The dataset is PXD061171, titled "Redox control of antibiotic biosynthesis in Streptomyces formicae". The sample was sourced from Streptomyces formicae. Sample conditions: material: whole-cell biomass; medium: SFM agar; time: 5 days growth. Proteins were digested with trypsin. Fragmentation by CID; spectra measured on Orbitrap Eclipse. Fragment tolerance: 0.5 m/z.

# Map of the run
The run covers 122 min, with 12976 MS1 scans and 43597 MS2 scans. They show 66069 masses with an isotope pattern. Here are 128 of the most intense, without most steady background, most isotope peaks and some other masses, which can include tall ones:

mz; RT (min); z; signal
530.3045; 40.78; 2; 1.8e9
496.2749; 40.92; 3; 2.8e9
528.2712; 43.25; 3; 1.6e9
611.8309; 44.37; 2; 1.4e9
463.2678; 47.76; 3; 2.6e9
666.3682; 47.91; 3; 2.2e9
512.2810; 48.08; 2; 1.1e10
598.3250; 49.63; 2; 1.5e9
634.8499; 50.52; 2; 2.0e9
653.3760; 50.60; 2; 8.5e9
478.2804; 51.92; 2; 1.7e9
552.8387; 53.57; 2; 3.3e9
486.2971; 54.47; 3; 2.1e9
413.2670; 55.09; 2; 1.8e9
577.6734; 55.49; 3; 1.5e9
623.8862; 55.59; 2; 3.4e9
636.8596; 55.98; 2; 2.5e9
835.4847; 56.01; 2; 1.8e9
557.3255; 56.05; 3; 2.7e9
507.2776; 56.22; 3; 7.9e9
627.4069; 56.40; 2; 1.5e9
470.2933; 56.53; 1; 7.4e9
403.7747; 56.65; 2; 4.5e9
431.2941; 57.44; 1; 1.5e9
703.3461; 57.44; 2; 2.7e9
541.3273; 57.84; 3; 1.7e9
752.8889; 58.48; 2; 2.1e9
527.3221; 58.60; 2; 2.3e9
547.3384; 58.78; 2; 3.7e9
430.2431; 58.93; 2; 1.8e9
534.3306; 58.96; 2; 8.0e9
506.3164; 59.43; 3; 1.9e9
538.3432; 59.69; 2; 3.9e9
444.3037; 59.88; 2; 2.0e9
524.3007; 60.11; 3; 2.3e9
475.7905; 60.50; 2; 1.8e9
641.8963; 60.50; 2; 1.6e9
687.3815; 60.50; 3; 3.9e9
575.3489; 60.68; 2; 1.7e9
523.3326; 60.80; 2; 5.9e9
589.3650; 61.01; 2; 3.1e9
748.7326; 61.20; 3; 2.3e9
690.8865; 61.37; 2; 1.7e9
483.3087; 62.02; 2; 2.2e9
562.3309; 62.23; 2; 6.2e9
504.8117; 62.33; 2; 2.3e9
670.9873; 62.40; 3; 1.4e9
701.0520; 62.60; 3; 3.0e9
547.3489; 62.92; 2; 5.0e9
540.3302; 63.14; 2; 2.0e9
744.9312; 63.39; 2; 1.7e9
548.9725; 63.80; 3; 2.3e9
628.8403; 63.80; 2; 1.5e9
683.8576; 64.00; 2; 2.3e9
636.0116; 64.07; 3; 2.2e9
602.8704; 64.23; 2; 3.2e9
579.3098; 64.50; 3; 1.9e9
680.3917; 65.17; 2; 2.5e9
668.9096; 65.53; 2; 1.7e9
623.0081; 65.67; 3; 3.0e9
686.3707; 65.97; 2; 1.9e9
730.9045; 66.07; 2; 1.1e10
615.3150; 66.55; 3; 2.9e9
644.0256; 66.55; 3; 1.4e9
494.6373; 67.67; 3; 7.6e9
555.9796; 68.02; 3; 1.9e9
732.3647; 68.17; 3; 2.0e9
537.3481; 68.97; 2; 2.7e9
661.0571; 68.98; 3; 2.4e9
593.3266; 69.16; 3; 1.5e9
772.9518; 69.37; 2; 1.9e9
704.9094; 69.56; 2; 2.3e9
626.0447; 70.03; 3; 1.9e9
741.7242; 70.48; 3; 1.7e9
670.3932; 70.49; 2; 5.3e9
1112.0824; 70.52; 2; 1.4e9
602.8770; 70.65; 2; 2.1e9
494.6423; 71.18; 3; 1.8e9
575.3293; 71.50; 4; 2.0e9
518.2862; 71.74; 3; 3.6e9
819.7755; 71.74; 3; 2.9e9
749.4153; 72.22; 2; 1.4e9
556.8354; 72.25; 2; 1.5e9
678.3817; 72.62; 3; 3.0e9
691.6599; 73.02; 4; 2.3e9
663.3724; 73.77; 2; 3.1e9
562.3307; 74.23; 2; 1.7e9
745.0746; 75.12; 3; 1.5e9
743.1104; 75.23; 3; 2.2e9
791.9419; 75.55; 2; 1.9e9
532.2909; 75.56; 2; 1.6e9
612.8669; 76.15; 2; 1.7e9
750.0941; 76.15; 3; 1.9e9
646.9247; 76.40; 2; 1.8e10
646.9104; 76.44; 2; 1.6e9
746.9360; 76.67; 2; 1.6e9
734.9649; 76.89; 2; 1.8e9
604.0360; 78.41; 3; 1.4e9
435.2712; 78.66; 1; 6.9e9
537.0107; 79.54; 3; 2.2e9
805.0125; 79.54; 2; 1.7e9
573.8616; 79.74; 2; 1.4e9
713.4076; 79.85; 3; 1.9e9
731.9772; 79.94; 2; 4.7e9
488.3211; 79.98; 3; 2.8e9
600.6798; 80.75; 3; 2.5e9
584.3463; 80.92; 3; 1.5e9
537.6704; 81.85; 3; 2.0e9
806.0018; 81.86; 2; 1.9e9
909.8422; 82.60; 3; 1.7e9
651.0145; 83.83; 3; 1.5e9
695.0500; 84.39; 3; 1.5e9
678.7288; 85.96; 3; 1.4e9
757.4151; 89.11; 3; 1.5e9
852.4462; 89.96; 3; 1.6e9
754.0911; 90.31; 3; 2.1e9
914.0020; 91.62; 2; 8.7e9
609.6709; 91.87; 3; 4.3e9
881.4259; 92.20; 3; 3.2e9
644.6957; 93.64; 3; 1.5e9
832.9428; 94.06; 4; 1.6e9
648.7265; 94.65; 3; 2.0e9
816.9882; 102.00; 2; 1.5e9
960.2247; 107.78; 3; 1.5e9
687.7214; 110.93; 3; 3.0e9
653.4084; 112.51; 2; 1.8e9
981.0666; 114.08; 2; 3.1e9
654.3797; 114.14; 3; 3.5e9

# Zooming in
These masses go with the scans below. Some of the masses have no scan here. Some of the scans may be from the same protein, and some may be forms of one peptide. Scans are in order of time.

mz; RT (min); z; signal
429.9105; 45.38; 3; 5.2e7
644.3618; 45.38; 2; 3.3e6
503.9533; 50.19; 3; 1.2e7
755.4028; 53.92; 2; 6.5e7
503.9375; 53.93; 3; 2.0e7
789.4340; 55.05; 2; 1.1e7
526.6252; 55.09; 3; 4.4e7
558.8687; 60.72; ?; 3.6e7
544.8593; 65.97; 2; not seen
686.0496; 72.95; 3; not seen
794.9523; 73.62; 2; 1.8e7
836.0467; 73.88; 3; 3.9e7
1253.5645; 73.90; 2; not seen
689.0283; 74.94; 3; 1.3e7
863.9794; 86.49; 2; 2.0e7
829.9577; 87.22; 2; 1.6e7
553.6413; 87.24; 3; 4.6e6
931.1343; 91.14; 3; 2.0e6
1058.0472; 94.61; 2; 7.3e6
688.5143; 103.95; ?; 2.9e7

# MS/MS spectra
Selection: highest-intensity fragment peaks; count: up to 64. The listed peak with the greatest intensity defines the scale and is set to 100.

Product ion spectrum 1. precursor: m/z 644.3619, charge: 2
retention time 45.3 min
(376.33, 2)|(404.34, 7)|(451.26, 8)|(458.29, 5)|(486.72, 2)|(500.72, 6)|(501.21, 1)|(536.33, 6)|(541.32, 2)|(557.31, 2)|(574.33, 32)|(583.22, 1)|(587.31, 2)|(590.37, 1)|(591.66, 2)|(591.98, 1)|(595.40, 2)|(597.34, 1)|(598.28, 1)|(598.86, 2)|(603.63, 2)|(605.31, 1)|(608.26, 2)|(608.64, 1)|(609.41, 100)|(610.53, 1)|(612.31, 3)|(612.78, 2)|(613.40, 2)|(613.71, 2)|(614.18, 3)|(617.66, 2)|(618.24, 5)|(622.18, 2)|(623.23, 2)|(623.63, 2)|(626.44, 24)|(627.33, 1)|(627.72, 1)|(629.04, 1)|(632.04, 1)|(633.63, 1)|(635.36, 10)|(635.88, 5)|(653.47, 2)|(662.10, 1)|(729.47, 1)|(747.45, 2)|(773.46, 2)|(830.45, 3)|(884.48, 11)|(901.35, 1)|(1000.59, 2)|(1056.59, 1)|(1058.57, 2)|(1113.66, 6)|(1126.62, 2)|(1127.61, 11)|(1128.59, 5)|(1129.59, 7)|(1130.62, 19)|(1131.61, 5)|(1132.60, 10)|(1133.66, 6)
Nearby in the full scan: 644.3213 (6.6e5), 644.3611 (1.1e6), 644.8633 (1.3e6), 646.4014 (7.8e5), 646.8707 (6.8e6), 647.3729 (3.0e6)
Assignment: (tmtpro)-VHC(cam)EAVLR
Match confidence: 99%
Matched peaks:
- y4, 458.29
- y5, 587.31
- y6, 747.45
- y7, 884.48
- b1, 404.34
- b4, 830.45
- b6, 1000.59
- b7, 1113.66
- a1, 376.33
- precursor-H2O 2+, 635.36

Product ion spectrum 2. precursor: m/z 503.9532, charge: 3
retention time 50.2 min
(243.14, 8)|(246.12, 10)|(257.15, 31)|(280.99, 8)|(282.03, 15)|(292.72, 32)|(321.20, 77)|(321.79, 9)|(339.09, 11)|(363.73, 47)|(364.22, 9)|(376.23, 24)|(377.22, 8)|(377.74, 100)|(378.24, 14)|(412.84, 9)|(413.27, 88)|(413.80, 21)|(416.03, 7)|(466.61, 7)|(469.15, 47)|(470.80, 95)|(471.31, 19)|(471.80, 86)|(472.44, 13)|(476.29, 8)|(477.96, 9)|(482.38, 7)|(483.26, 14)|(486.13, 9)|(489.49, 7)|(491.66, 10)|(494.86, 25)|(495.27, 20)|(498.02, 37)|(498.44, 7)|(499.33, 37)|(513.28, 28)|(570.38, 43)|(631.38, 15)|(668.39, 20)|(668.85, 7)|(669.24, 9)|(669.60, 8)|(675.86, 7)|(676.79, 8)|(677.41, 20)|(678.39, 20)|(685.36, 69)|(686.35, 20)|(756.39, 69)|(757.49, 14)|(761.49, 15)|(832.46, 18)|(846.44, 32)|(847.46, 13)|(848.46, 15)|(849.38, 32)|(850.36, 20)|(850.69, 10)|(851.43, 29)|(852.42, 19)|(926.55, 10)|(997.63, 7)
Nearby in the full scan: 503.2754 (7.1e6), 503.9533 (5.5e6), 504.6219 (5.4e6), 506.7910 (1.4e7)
Assignment: (tmtpro)-AHAGLADAPNLR
Match confidence: 99%
Matched peaks:
- y4, 499.33
- y5, 570.38
- y6, 685.36
- y7, 756.39
- y9, 926.55
- y10, 997.63
- b1, 376.23
- b2, 513.28
- b2 2+, 257.15
- b3 2+, 292.72
- b4 2+, 321.20
- b5 2+, 377.74
- b6 2+, 413.27
- b7 2+, 470.80
- b11 2+, 668.39
- y4-NH3, 482.38
- y8-H2O, 851.43
- b2-H2O, 495.27
- precursor-H2O 3+, 498.02
- b1 isotope, 377.22
- y6 isotope, 686.35
- y7 isotope, 757.49
- y8-H2O isotope, 852.42

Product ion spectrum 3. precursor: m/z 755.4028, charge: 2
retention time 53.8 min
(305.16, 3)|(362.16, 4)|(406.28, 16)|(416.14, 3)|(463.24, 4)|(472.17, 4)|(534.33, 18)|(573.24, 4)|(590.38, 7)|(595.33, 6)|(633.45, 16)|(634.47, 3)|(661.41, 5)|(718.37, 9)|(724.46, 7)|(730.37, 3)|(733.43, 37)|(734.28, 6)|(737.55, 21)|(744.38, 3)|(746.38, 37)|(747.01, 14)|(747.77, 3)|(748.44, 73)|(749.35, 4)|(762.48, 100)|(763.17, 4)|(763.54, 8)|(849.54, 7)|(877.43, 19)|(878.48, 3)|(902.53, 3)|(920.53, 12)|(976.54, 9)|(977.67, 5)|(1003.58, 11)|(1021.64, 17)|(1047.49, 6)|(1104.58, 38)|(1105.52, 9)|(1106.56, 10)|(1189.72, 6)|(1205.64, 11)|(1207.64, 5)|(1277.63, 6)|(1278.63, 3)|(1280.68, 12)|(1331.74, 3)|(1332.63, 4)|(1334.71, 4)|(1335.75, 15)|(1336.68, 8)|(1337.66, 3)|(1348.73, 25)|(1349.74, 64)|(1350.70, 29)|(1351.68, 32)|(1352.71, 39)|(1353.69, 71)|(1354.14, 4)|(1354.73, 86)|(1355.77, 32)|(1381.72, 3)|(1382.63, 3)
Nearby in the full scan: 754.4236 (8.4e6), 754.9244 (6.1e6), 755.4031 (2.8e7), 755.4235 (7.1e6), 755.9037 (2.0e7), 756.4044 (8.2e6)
Assignment: (tmtpro)-TGAVDTATWQR
Match confidence: 99%
Matched peaks:
- y4, 590.38
- y5, 661.41
- y6, 762.48
- y7, 877.43
- y8, 976.54
- y9, 1047.49
- y10, 1104.58
- b1, 406.28
- b2, 463.24
- b3, 534.33
- b4, 633.45
- b5, 748.44
- b6, 849.54
- b7, 920.53
- b8, 1021.64
- b9, 1207.64
- b10, 1335.75
- y3-NH3, 472.17
- y4-NH3, 573.24
- y6-H2O, 744.38
- b5-H2O, 730.37
- b7-H2O, 902.53
- b8-H2O, 1003.58
- b9-H2O, 1189.72
- precursor-H2O 2+, 746.38
- b4 isotope, 634.47
- b5 isotope, 749.35
- y7 isotope, 878.48
- y8 isotope, 977.67
- y10 isotope, 1105.52
- b10 isotope, 1336.68

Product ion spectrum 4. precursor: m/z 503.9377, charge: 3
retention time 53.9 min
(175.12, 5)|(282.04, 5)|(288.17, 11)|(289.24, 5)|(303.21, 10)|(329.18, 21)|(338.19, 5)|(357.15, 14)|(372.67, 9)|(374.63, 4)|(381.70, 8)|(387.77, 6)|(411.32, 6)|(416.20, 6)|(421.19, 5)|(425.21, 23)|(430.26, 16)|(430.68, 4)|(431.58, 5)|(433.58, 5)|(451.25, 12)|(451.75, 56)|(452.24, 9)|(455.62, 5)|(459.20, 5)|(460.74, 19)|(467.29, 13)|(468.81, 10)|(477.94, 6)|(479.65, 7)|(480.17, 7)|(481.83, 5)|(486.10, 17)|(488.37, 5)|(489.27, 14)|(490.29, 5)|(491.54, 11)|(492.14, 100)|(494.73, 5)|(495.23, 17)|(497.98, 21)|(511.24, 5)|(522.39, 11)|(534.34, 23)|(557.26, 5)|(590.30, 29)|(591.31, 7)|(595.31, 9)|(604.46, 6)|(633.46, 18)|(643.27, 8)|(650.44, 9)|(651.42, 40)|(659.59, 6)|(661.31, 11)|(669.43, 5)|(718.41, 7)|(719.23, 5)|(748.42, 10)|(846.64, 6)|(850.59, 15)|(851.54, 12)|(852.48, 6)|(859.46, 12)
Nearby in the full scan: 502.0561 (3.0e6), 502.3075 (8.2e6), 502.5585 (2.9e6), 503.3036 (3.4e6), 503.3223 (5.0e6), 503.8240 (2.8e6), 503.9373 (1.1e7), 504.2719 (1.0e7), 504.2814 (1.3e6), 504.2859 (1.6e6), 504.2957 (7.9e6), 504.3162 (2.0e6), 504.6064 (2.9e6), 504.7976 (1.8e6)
The same neutral mass as scan 3, in a different charge state and at about the same time. Shared peaks include scan 3's b3, b4, b5, y4 and y5.
Assignment: (tmtpro)-TGAVDTATWQR
Match confidence: 99%
Matched peaks:
- y1, 175.12
- y2, 303.21
- y3, 489.27
- y4, 590.30
- y5, 661.31
- y6 2+, 381.70
- b3, 534.34
- b4, 633.46
- b5, 748.42
- b6 2+, 425.21
- b7 2+, 460.74
- b8 2+, 511.24
- b9 2+, 604.46
- y6-H2O 2+, 372.67
- y7-H2O, 859.46
- y7-H2O 2+, 430.26
- b7-H2O 2+, 451.75
- b9-H2O 2+, 595.31
- precursor-H2O 3+, 497.98
- y3 isotope, 490.29
- y4 isotope, 591.31

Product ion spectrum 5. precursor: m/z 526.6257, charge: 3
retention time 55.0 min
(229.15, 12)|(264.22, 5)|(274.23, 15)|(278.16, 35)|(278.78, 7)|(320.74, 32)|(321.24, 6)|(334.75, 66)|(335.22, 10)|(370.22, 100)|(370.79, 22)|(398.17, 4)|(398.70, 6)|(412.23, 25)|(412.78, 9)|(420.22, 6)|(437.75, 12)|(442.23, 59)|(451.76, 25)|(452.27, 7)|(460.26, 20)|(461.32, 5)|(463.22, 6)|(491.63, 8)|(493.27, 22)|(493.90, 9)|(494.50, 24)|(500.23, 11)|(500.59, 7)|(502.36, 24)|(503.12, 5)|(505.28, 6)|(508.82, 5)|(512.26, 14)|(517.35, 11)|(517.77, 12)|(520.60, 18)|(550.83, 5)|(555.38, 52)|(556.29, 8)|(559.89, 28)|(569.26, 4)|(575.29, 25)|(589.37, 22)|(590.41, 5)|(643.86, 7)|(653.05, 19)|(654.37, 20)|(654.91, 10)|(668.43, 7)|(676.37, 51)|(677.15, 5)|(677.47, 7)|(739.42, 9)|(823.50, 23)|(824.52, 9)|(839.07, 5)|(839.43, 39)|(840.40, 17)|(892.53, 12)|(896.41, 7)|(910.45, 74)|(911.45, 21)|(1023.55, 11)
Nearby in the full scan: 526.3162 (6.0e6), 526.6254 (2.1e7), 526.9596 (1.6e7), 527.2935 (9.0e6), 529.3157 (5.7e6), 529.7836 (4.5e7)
Assignment: (tmtpro)-HIIAYTDGEVR
Match confidence: 99%
Matched peaks:
- y2, 274.23
- y4, 460.26
- y5, 575.29
- y6, 676.37
- y7, 839.43
- y7 2+, 420.22
- y8, 910.45
- y9, 1023.55
- y9 2+, 512.26
- b1, 442.23
- b2, 555.38
- b2 2+, 278.16
- b3, 668.43
- b3 2+, 334.75
- b4, 739.42
- b4 2+, 370.22
- b5 2+, 451.76
- b6 2+, 502.36
- b9 2+, 653.05
- b6-H2O 2+, 493.27
- b7-H2O 2+, 550.83
- b9-H2O 2+, 643.86
- b7 2+ or y10-H2O 2+, 559.89
- precursor-H2O 3+, 520.60
- y4 isotope, 461.32
- b2 isotope, 556.29
- y7 isotope, 840.40
- y8 isotope, 911.45

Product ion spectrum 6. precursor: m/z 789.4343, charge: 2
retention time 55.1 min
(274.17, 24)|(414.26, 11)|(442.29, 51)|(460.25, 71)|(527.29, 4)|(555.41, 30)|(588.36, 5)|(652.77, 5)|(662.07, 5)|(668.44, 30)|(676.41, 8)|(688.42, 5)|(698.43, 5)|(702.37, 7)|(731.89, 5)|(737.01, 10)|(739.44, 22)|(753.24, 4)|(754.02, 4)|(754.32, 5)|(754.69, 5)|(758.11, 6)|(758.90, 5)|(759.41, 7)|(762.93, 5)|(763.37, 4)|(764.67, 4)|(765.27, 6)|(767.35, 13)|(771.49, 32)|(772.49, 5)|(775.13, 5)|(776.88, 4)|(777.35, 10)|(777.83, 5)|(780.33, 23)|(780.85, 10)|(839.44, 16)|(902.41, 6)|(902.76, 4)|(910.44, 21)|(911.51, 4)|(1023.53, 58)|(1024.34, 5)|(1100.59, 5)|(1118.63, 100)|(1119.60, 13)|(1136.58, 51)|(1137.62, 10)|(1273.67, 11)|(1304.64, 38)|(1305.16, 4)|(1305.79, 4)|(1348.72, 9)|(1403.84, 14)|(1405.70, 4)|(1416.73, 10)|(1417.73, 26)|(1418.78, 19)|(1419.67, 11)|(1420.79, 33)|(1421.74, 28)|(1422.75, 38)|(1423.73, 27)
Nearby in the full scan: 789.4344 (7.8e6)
Same neutral mass as scan 5, at another charge and at about the same time. Shared peaks include scan 5's b3, b4, y2, y4, y6, y7, y8 and y9.
Assignment: (tmtpro)-HIIAYTDGEVR
Match confidence: 99%
Matched peaks:
- y2, 274.17
- y4, 460.25
- y6, 676.41
- y7, 839.44
- y8, 910.44
- y9, 1023.53
- y10, 1136.58
- b1, 442.29
- b2, 555.41
- b3, 668.44
- b4, 739.44
- b5, 902.41
- b7, 1118.63
- b8 2+, 588.36
- b9, 1304.64
- b10, 1403.84
- b10 2+, 702.37
- b7-H2O, 1100.59
- a1, 414.26
- a2, 527.29
- precursor-H2O 2+, 780.33
- y8 isotope, 911.51
- y9 isotope, 1024.34
- y10 isotope, 1137.62

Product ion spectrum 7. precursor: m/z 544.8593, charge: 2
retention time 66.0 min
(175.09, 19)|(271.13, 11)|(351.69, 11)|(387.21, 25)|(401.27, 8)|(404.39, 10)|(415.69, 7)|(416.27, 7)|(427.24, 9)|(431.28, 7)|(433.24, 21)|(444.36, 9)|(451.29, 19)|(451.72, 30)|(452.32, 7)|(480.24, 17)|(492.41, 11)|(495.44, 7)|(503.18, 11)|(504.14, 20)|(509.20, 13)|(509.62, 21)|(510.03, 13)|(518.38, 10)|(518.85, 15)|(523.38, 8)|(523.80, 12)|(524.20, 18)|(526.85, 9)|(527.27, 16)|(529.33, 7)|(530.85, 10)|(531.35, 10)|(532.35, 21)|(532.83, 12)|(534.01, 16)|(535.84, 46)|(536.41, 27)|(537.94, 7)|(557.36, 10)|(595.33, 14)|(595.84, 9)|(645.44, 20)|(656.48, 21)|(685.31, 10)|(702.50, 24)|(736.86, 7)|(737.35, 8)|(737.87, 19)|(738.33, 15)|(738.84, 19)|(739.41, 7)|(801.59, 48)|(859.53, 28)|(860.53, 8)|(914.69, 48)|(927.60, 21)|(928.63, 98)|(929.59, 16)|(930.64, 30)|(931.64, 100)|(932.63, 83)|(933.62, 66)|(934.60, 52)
Assignment: (tmtpro)-QVIGVLR
Match confidence: 99%
Matched peaks:
- y1, 175.09
- y3, 387.21
- y4, 444.36
- y5, 557.36
- y6, 656.48
- b1, 433.24
- b2, 532.35
- b3, 645.44
- b4, 702.50
- b5, 801.59
- b6, 914.69
- y4-NH3, 427.24
- precursor-H2O 2+, 535.84

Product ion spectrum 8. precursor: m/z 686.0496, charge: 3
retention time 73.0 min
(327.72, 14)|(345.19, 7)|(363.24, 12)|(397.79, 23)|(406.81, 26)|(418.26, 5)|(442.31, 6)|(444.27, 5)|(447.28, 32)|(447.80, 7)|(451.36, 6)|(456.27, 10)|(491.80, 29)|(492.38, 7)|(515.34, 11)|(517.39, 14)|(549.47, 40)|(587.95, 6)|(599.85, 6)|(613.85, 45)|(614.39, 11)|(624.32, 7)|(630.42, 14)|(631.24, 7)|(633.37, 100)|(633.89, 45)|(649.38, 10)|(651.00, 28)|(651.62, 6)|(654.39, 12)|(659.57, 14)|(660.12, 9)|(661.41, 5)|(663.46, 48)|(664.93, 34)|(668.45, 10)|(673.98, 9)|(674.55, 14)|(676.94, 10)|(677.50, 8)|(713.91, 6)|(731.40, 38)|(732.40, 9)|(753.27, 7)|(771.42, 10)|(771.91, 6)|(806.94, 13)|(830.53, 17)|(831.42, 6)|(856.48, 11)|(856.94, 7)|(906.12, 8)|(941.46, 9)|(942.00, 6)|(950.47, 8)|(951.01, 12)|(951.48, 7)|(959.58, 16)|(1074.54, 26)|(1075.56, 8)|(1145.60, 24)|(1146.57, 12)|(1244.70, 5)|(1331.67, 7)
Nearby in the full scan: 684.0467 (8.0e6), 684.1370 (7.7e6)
Assignment: (tmtpro)-LVHASVADEVTDAVVAR
Match confidence: 99%
Matched peaks:
- y3, 345.19
- y4, 444.27
- y5, 515.34
- y6, 630.42
- y7, 731.40
- y8, 830.53
- y9, 959.58
- y10, 1074.54
- y11, 1145.60
- y12, 1244.70
- y13, 1331.67
- b1, 418.26
- b2, 517.39
- b3 2+, 327.72
- b4 2+, 363.24
- b6 2+, 456.27
- b7 2+, 491.80
- b8 2+, 549.47
- b9 2+, 613.85
- b10 2+, 663.46
- b11 2+, 713.91
- b12 2+, 771.42
- b13 2+, 806.94
- b14 2+, 856.48
- b15 2+, 906.12
- b16 2+, 941.46
- b5 2+ or y8-H2O 2+, 406.81
- b3 or b10-H2O 2+, 654.39
- y6 isotope, 631.24
- y7 isotope, 732.40
- y8 isotope, 831.42
- y10 isotope, 1075.56
- y11 isotope, 1146.57

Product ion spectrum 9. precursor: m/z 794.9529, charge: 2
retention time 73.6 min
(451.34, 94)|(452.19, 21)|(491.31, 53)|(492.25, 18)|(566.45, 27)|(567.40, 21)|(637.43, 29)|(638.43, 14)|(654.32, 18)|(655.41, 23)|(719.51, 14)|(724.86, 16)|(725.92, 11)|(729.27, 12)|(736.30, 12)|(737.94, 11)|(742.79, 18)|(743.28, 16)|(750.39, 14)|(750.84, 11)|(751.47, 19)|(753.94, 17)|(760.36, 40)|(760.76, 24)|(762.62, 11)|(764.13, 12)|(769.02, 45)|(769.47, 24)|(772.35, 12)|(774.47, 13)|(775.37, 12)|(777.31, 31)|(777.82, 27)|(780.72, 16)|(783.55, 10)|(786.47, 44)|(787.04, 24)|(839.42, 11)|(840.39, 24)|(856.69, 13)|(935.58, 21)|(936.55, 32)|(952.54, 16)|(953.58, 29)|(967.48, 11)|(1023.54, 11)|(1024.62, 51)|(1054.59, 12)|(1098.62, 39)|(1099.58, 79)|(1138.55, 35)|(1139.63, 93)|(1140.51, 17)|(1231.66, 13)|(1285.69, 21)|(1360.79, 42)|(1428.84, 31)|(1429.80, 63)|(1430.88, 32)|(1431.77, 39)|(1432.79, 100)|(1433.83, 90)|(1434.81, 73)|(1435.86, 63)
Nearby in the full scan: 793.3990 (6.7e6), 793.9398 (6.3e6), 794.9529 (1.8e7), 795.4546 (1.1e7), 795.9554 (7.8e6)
Assignment: (tmtpro)-WYGQLADK(tmtpro)
Match confidence: 99%
Matched peaks:
- y1, 451.34
- y2, 566.45
- y3, 637.43
- y4, 750.39
- y6, 935.58
- y7, 1098.62
- b1, 491.31
- b2, 654.32
- b4, 839.42
- b5, 952.54
- b6, 1023.54
- b7, 1138.55
- y1 isotope, 452.19
- b1 isotope, 492.25
- y3 isotope, 638.43

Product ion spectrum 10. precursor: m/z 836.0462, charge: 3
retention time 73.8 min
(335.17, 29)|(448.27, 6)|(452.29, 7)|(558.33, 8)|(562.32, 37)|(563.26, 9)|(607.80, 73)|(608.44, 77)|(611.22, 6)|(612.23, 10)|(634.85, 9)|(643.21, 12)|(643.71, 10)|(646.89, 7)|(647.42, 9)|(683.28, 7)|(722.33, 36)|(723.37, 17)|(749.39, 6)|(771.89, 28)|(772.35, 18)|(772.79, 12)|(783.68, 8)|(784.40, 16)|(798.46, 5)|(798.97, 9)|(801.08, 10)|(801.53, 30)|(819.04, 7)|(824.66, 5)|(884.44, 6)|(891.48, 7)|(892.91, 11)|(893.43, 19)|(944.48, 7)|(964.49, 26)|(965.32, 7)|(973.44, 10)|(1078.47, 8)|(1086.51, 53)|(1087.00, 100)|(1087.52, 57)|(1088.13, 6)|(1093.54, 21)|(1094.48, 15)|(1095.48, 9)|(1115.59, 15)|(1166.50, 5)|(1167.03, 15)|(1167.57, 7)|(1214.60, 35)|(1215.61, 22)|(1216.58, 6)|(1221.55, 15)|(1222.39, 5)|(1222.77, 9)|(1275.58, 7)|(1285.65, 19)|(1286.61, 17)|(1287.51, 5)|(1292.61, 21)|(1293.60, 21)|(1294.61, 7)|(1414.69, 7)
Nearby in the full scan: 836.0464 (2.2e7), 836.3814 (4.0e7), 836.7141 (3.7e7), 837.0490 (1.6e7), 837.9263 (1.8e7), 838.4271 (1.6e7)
Assignment: (tmtpro)-FC(cam)ATC(cam)GNVAQEELC(cam)NIC(cam)R
Match confidence: 99%
Matched peaks:
- y2, 335.17
- y3, 448.27
- y4, 562.32
- y5, 722.33
- y7, 964.49
- y8, 1093.54
- y9, 1221.55
- y9 2+, 611.22
- y10, 1292.61
- y10 2+, 646.89
- b1, 452.29
- b2, 612.23
- b3, 683.28
- b4, 784.40
- b5, 944.48
- b7, 1115.59
- b7 2+, 558.33
- b8, 1214.60
- b8 2+, 607.80
- b9, 1285.65
- b9 2+, 643.21
- b11 2+, 771.89
- b13 2+, 892.91
- b16 2+, 1086.51
- b17 2+, 1166.50
- y10-NH3, 1275.58
- a7, 1087.52
- y4 isotope, 563.26
- y5 isotope, 723.37
- y7 isotope, 965.32
- y8 isotope, 1094.48
- b8 isotope, 1215.61
- y9 isotope, 1222.39
- b9 isotope, 1286.61
- y10 isotope, 1293.60

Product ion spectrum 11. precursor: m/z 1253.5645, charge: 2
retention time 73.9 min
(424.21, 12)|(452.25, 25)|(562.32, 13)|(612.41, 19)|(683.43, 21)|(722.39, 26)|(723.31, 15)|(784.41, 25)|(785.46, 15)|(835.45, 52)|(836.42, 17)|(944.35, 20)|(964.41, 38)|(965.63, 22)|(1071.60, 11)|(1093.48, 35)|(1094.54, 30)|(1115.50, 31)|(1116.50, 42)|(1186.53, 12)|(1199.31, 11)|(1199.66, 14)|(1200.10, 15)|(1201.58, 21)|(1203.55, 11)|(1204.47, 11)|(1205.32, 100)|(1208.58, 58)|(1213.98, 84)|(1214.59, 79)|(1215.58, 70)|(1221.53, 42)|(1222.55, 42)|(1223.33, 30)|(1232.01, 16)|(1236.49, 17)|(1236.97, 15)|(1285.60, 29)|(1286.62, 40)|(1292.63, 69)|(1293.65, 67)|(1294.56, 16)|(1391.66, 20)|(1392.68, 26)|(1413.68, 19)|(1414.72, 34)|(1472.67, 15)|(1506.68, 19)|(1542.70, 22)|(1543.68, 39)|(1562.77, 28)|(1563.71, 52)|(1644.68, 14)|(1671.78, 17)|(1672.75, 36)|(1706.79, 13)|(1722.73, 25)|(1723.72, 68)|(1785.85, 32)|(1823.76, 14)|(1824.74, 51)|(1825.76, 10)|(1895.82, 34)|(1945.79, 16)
The same neutral mass as scan 10, in a different charge state and at about the same time. Recurring here: that scan's b8, b9, y4, y5, y7, y8, y9 and y10.
Assignment: (tmtpro)-FC(cam)ATC(cam)GNVAQEELC(cam)NIC(cam)R
Match confidence: 99%
Matched peaks:
- y4, 562.32
- y5, 722.39
- y6, 835.45
- y7, 964.41
- y8, 1093.48
- y9, 1221.53
- y10, 1292.63
- y11, 1391.66
- y13, 1562.77
- y14, 1722.73
- y15, 1823.76
- b1, 452.25
- b2, 612.41
- b3, 683.43
- b4, 784.41
- b5, 944.35
- b7, 1115.50
- b8, 1214.59
- b9, 1285.60
- b10, 1413.68
- b11, 1542.70
- b12, 1671.78
- y9-H2O, 1203.55
- a1, 424.21
- a8, 1186.53
- y5 isotope, 723.31
- b4 isotope, 785.46
- y6 isotope, 836.42
- y8 isotope, 1094.54
- b8 isotope, 1215.58
- y10 isotope, 1293.65

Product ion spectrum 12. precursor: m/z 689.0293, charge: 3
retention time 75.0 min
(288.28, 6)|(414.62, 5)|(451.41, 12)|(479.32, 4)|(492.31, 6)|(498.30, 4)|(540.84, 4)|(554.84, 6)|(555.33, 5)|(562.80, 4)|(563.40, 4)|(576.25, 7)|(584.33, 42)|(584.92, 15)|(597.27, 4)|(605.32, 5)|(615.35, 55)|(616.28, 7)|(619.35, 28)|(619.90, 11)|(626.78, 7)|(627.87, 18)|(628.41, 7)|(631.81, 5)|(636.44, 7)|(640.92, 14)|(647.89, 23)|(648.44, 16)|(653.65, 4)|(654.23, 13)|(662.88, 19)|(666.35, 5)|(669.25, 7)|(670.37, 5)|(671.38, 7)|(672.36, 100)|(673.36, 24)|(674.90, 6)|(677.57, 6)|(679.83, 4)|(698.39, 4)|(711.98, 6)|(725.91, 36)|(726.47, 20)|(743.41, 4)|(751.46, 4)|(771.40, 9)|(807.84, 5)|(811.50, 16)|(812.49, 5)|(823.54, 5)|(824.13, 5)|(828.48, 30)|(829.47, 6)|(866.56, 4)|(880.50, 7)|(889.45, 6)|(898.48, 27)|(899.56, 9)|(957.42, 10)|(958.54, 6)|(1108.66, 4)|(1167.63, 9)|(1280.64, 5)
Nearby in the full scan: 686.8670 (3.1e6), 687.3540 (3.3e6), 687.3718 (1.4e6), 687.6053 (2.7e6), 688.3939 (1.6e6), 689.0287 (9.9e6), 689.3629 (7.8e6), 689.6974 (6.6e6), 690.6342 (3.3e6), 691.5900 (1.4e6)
Assignment: YHVLGGAISPIEGVGPDDLR
Match confidence: 99%
Matched peaks:
- y2, 288.28
- y5, 615.35
- y6, 672.36
- y7, 771.40
- y8, 828.48
- y9, 957.42
- y9 2+, 479.32
- y11, 1167.63
- y11 2+, 584.33
- y12 2+, 627.87
- b7, 698.39
- b8, 811.50
- b9, 898.48
- b10 2+, 498.30
- b11, 1108.66
- b11 2+, 554.84
- b13 2+, 647.89
- b15 2+, 725.91
- b18 2+, 889.45
- y5-H2O, 597.27
- y5 isotope, 616.28
- y6 isotope, 673.36
- b8 isotope, 812.49
- y8 isotope, 829.47
- b9 isotope, 899.56
- y9 isotope, 958.54

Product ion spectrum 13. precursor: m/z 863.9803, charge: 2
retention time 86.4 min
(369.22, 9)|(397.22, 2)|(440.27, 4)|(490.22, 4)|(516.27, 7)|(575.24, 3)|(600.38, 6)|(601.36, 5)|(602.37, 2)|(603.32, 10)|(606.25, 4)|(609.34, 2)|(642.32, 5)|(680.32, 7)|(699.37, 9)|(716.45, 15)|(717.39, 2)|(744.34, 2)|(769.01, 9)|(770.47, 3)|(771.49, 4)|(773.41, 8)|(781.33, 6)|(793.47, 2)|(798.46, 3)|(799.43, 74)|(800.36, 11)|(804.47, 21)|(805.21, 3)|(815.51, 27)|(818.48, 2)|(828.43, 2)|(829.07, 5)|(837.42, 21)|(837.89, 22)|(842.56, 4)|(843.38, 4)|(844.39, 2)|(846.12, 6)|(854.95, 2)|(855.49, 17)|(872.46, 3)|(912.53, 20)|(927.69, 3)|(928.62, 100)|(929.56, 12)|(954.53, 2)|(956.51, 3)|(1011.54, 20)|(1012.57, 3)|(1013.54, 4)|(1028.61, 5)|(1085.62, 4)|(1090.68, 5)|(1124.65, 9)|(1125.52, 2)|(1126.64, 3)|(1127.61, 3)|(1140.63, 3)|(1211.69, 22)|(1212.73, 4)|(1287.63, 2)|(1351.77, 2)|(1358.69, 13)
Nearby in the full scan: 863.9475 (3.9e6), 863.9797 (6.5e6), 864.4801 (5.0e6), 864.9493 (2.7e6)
Assignment: (tmtpro)-SPNIVLPDAPDLAT
Match confidence: 90%
Matched peaks:
- y5, 516.27
- y8, 799.43
- y9, 912.53
- y10, 1011.54
- y11, 1124.65
- b3, 603.32
- b4, 716.45
- b5, 815.51
- b6, 928.62
- b8, 1140.63
- b9, 1211.69
- y8-H2O, 781.33
- b4-NH3, 699.37
- b5-NH3, 798.46
- precursor-H2O 2+, 854.95
- b4 isotope, 717.39
- y8 isotope, 800.36
- b6 isotope, 929.56
- y10 isotope, 1012.57
- y11 isotope, 1125.52
- b9 isotope, 1212.73

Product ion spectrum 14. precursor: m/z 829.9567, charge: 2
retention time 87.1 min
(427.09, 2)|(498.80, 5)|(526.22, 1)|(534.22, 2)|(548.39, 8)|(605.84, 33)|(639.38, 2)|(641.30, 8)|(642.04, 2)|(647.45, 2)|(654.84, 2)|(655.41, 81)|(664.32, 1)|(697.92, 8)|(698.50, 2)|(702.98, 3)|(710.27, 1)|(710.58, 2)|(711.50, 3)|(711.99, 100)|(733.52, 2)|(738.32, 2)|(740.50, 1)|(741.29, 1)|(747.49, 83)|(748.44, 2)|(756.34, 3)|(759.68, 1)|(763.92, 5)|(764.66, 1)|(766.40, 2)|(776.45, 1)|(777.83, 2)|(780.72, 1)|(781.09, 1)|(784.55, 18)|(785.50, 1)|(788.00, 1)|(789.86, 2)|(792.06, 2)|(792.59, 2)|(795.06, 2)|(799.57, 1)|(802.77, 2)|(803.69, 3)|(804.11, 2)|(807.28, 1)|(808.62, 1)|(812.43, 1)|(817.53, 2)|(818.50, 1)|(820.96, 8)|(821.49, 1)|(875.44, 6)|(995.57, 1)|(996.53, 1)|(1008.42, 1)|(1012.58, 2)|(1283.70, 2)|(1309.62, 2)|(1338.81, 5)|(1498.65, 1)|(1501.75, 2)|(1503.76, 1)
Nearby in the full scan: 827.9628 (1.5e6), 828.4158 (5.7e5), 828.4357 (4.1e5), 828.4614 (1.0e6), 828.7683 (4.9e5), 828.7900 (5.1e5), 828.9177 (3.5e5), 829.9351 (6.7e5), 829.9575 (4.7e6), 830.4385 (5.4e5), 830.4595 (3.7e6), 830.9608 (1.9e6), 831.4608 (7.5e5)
Assignment: (tmtpro)-ALGTHPDVDVIAF
Match confidence: 99%
Matched peaks:
- y8, 875.44
- b4, 647.45
- b5, 784.55
- b7 2+, 498.80
- b9 2+, 605.84
- b10, 1309.62
- b10 2+, 655.41
- b11 2+, 711.99
- b12 2+, 747.49
- a5, 756.34
- b8 2+ or y10-H2O 2+, 548.39
- precursor-H2O 2+, 820.96
- b5 isotope, 785.50

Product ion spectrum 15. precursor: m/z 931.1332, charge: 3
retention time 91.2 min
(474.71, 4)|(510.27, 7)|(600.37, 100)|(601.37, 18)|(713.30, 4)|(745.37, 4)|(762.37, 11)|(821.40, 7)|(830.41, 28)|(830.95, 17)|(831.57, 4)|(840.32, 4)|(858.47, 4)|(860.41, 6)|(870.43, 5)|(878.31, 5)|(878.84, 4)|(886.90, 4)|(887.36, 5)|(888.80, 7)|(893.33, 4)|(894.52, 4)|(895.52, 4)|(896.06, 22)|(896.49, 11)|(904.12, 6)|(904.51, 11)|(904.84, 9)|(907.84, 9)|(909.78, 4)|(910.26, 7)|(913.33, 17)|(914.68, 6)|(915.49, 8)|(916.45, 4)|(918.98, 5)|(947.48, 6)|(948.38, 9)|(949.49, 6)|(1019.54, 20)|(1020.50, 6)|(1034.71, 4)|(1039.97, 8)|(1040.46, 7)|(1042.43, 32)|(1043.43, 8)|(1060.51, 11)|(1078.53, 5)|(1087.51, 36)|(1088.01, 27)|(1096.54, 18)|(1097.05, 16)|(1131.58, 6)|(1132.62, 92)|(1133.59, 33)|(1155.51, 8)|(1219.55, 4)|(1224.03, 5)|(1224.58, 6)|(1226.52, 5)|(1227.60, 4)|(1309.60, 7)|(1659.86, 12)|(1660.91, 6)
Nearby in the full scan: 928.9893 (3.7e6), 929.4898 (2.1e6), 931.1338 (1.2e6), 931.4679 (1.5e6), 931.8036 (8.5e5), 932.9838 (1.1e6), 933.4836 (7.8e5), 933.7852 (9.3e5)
Assignment: (tmtpro)-DNDLWALPGGGM(ox)DLTDSLPGTAVR
Match confidence: 85%
Matched peaks:
- y6, 600.37
- y9, 915.49
- y17, 1659.86
- y17 2+, 830.41
- y18 2+, 886.90
- b4, 762.37
- b5, 948.38
- b6, 1019.54
- b7, 1132.62
- b17 2+, 1039.97
- b18 2+, 1096.54
- b21 2+, 1224.03
- y17-H2O 2+, 821.40
- b4-NH3, 745.37
- b18-H2O 2+, 1087.51
- y6 isotope, 601.37
- y9 isotope, 916.45
- b5 isotope, 949.49
- b6 isotope, 1020.50
- b7 isotope, 1133.59
- y17 isotope, 1660.91

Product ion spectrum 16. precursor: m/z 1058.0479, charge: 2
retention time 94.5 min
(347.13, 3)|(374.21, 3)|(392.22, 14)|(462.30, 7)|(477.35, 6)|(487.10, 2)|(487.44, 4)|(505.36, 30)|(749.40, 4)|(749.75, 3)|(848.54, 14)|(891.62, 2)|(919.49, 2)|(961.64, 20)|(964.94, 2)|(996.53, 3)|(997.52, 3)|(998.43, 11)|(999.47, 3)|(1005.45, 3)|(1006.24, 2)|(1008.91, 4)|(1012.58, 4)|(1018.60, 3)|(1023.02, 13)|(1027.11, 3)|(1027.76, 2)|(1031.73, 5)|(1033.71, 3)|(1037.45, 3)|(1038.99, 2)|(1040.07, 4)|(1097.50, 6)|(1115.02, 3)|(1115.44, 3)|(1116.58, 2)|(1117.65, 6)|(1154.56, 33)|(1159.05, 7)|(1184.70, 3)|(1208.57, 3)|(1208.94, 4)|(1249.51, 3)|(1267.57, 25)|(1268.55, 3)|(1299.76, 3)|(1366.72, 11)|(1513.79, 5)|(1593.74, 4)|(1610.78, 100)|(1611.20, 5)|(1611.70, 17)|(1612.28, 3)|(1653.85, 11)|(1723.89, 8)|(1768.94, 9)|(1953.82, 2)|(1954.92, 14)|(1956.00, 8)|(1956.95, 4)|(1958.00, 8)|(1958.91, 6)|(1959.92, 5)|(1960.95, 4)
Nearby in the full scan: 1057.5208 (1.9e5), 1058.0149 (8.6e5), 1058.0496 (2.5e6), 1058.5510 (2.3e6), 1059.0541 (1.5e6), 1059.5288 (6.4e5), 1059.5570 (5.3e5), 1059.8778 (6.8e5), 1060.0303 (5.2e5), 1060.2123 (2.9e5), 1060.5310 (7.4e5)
Assignment: (tmtpro)-SIPFVIGVNC(cam)FDDATR
Match confidence: 99%
Matched peaks:
- y3, 347.13
- y4, 462.30
- y8, 998.43
- y9, 1097.50
- y10, 1154.56
- y11, 1267.57
- y12, 1366.72
- y13, 1513.79
- y14, 1610.78
- y15, 1723.89
- b1, 392.22
- b2, 505.36
- b4, 749.40
- b5, 848.54
- b6, 961.64
- b7, 1018.60
- b8, 1117.65
- b12, 1653.85
- b13, 1768.94
- y11-H2O, 1249.51
- y14-NH3, 1593.74
- b2-H2O, 487.44
- a2, 477.35
- y8 isotope, 999.47
- y11 isotope, 1268.55

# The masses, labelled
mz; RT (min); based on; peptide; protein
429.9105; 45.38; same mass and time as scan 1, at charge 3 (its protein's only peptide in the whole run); (tmtpro)-VHC(cam)EAVLR; Putative dehydrogenase (A0A291QDI8) (rests on one peptide)
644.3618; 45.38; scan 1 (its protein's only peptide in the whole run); (tmtpro)-VHC(cam)EAVLR; Putative dehydrogenase (A0A291QDI8) (rests on one peptide)
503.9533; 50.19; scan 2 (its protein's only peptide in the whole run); (tmtpro)-AHAGLADAPNLR; Dihydrofolate reductase (A0A291Q527) (rests on one peptide)
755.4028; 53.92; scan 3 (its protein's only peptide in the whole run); (tmtpro)-TGAVDTATWQR; ErfK/YbiS/YcfS/YnhG family protein (A0A291QEZ3) (rests on one peptide)
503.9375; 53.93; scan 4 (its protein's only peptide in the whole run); (tmtpro)-TGAVDTATWQR; ErfK/YbiS/YcfS/YnhG family protein (A0A291QEZ3) (rests on one peptide)
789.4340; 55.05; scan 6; (tmtpro)-HIIAYTDGEVR; NUDIX hydrolase (A0A291QBZ0)
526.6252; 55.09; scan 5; (tmtpro)-HIIAYTDGEVR; NUDIX hydrolase (A0A291QBZ0)
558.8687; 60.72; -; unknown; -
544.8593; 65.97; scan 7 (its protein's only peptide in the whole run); (tmtpro)-QVIGVLR; histidine kinase (A0A291QJA7) (rests on one peptide)
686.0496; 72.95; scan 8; (tmtpro)-LVHASVADEVTDAVVAR; Aldehyde dehydrogenase (A0A291Q7D2)
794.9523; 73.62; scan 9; (tmtpro)-WYGQLADK(tmtpro); Aldehyde dehydrogenase (A0A291Q7D2)
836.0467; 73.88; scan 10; (tmtpro)-FC(cam)ATC(cam)GNVAQEELC(cam)NIC(cam)R; recR
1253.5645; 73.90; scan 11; (tmtpro)-FC(cam)ATC(cam)GNVAQEELC(cam)NIC(cam)R; recR
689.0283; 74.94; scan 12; YHVLGGAISPIEGVGPDDLR; recR
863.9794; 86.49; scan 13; (tmtpro)-SPNIVLPDAPDLAT; Aldehyde dehydrogenase (A0A291Q7D2)
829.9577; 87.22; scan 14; (tmtpro)-ALGTHPDVDVIAF; Aldehyde dehydrogenase (A0A291Q7D2)
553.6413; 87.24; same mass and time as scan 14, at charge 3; (tmtpro)-ALGTHPDVDVIAF; Aldehyde dehydrogenase (A0A291Q7D2)
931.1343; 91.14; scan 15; (tmtpro)-DNDLWALPGGGM(ox)DLTDSLPGTAVR; NUDIX hydrolase (A0A291QBZ0)
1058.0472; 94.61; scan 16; (tmtpro)-SIPFVIGVNC(cam)FDDATR; Putative ATP/GTP-binding protein (A0A291Q3Q3)
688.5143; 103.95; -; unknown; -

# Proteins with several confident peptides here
- Scans 5, 6 and 15: 2 peptides of NUDIX hydrolase (KY5_3965c, A0A291QBZ0). These scans cover residues 40-63 and 87-97 of its 156 residues.
- Scans 8, 9, 13 and 14: 4 peptides of Aldehyde dehydrogenase (KY5_2591, A0A291Q7D2). These scans cover residues 137-144, 237-249, 279-292 and 316-332 of its 504 residues.
- Scans 10, 11 and 12: 2 peptides of Recombination protein RecR (recR, A0A291QCF3). These scans cover residues 55-72 and 103-122 of its 199 residues.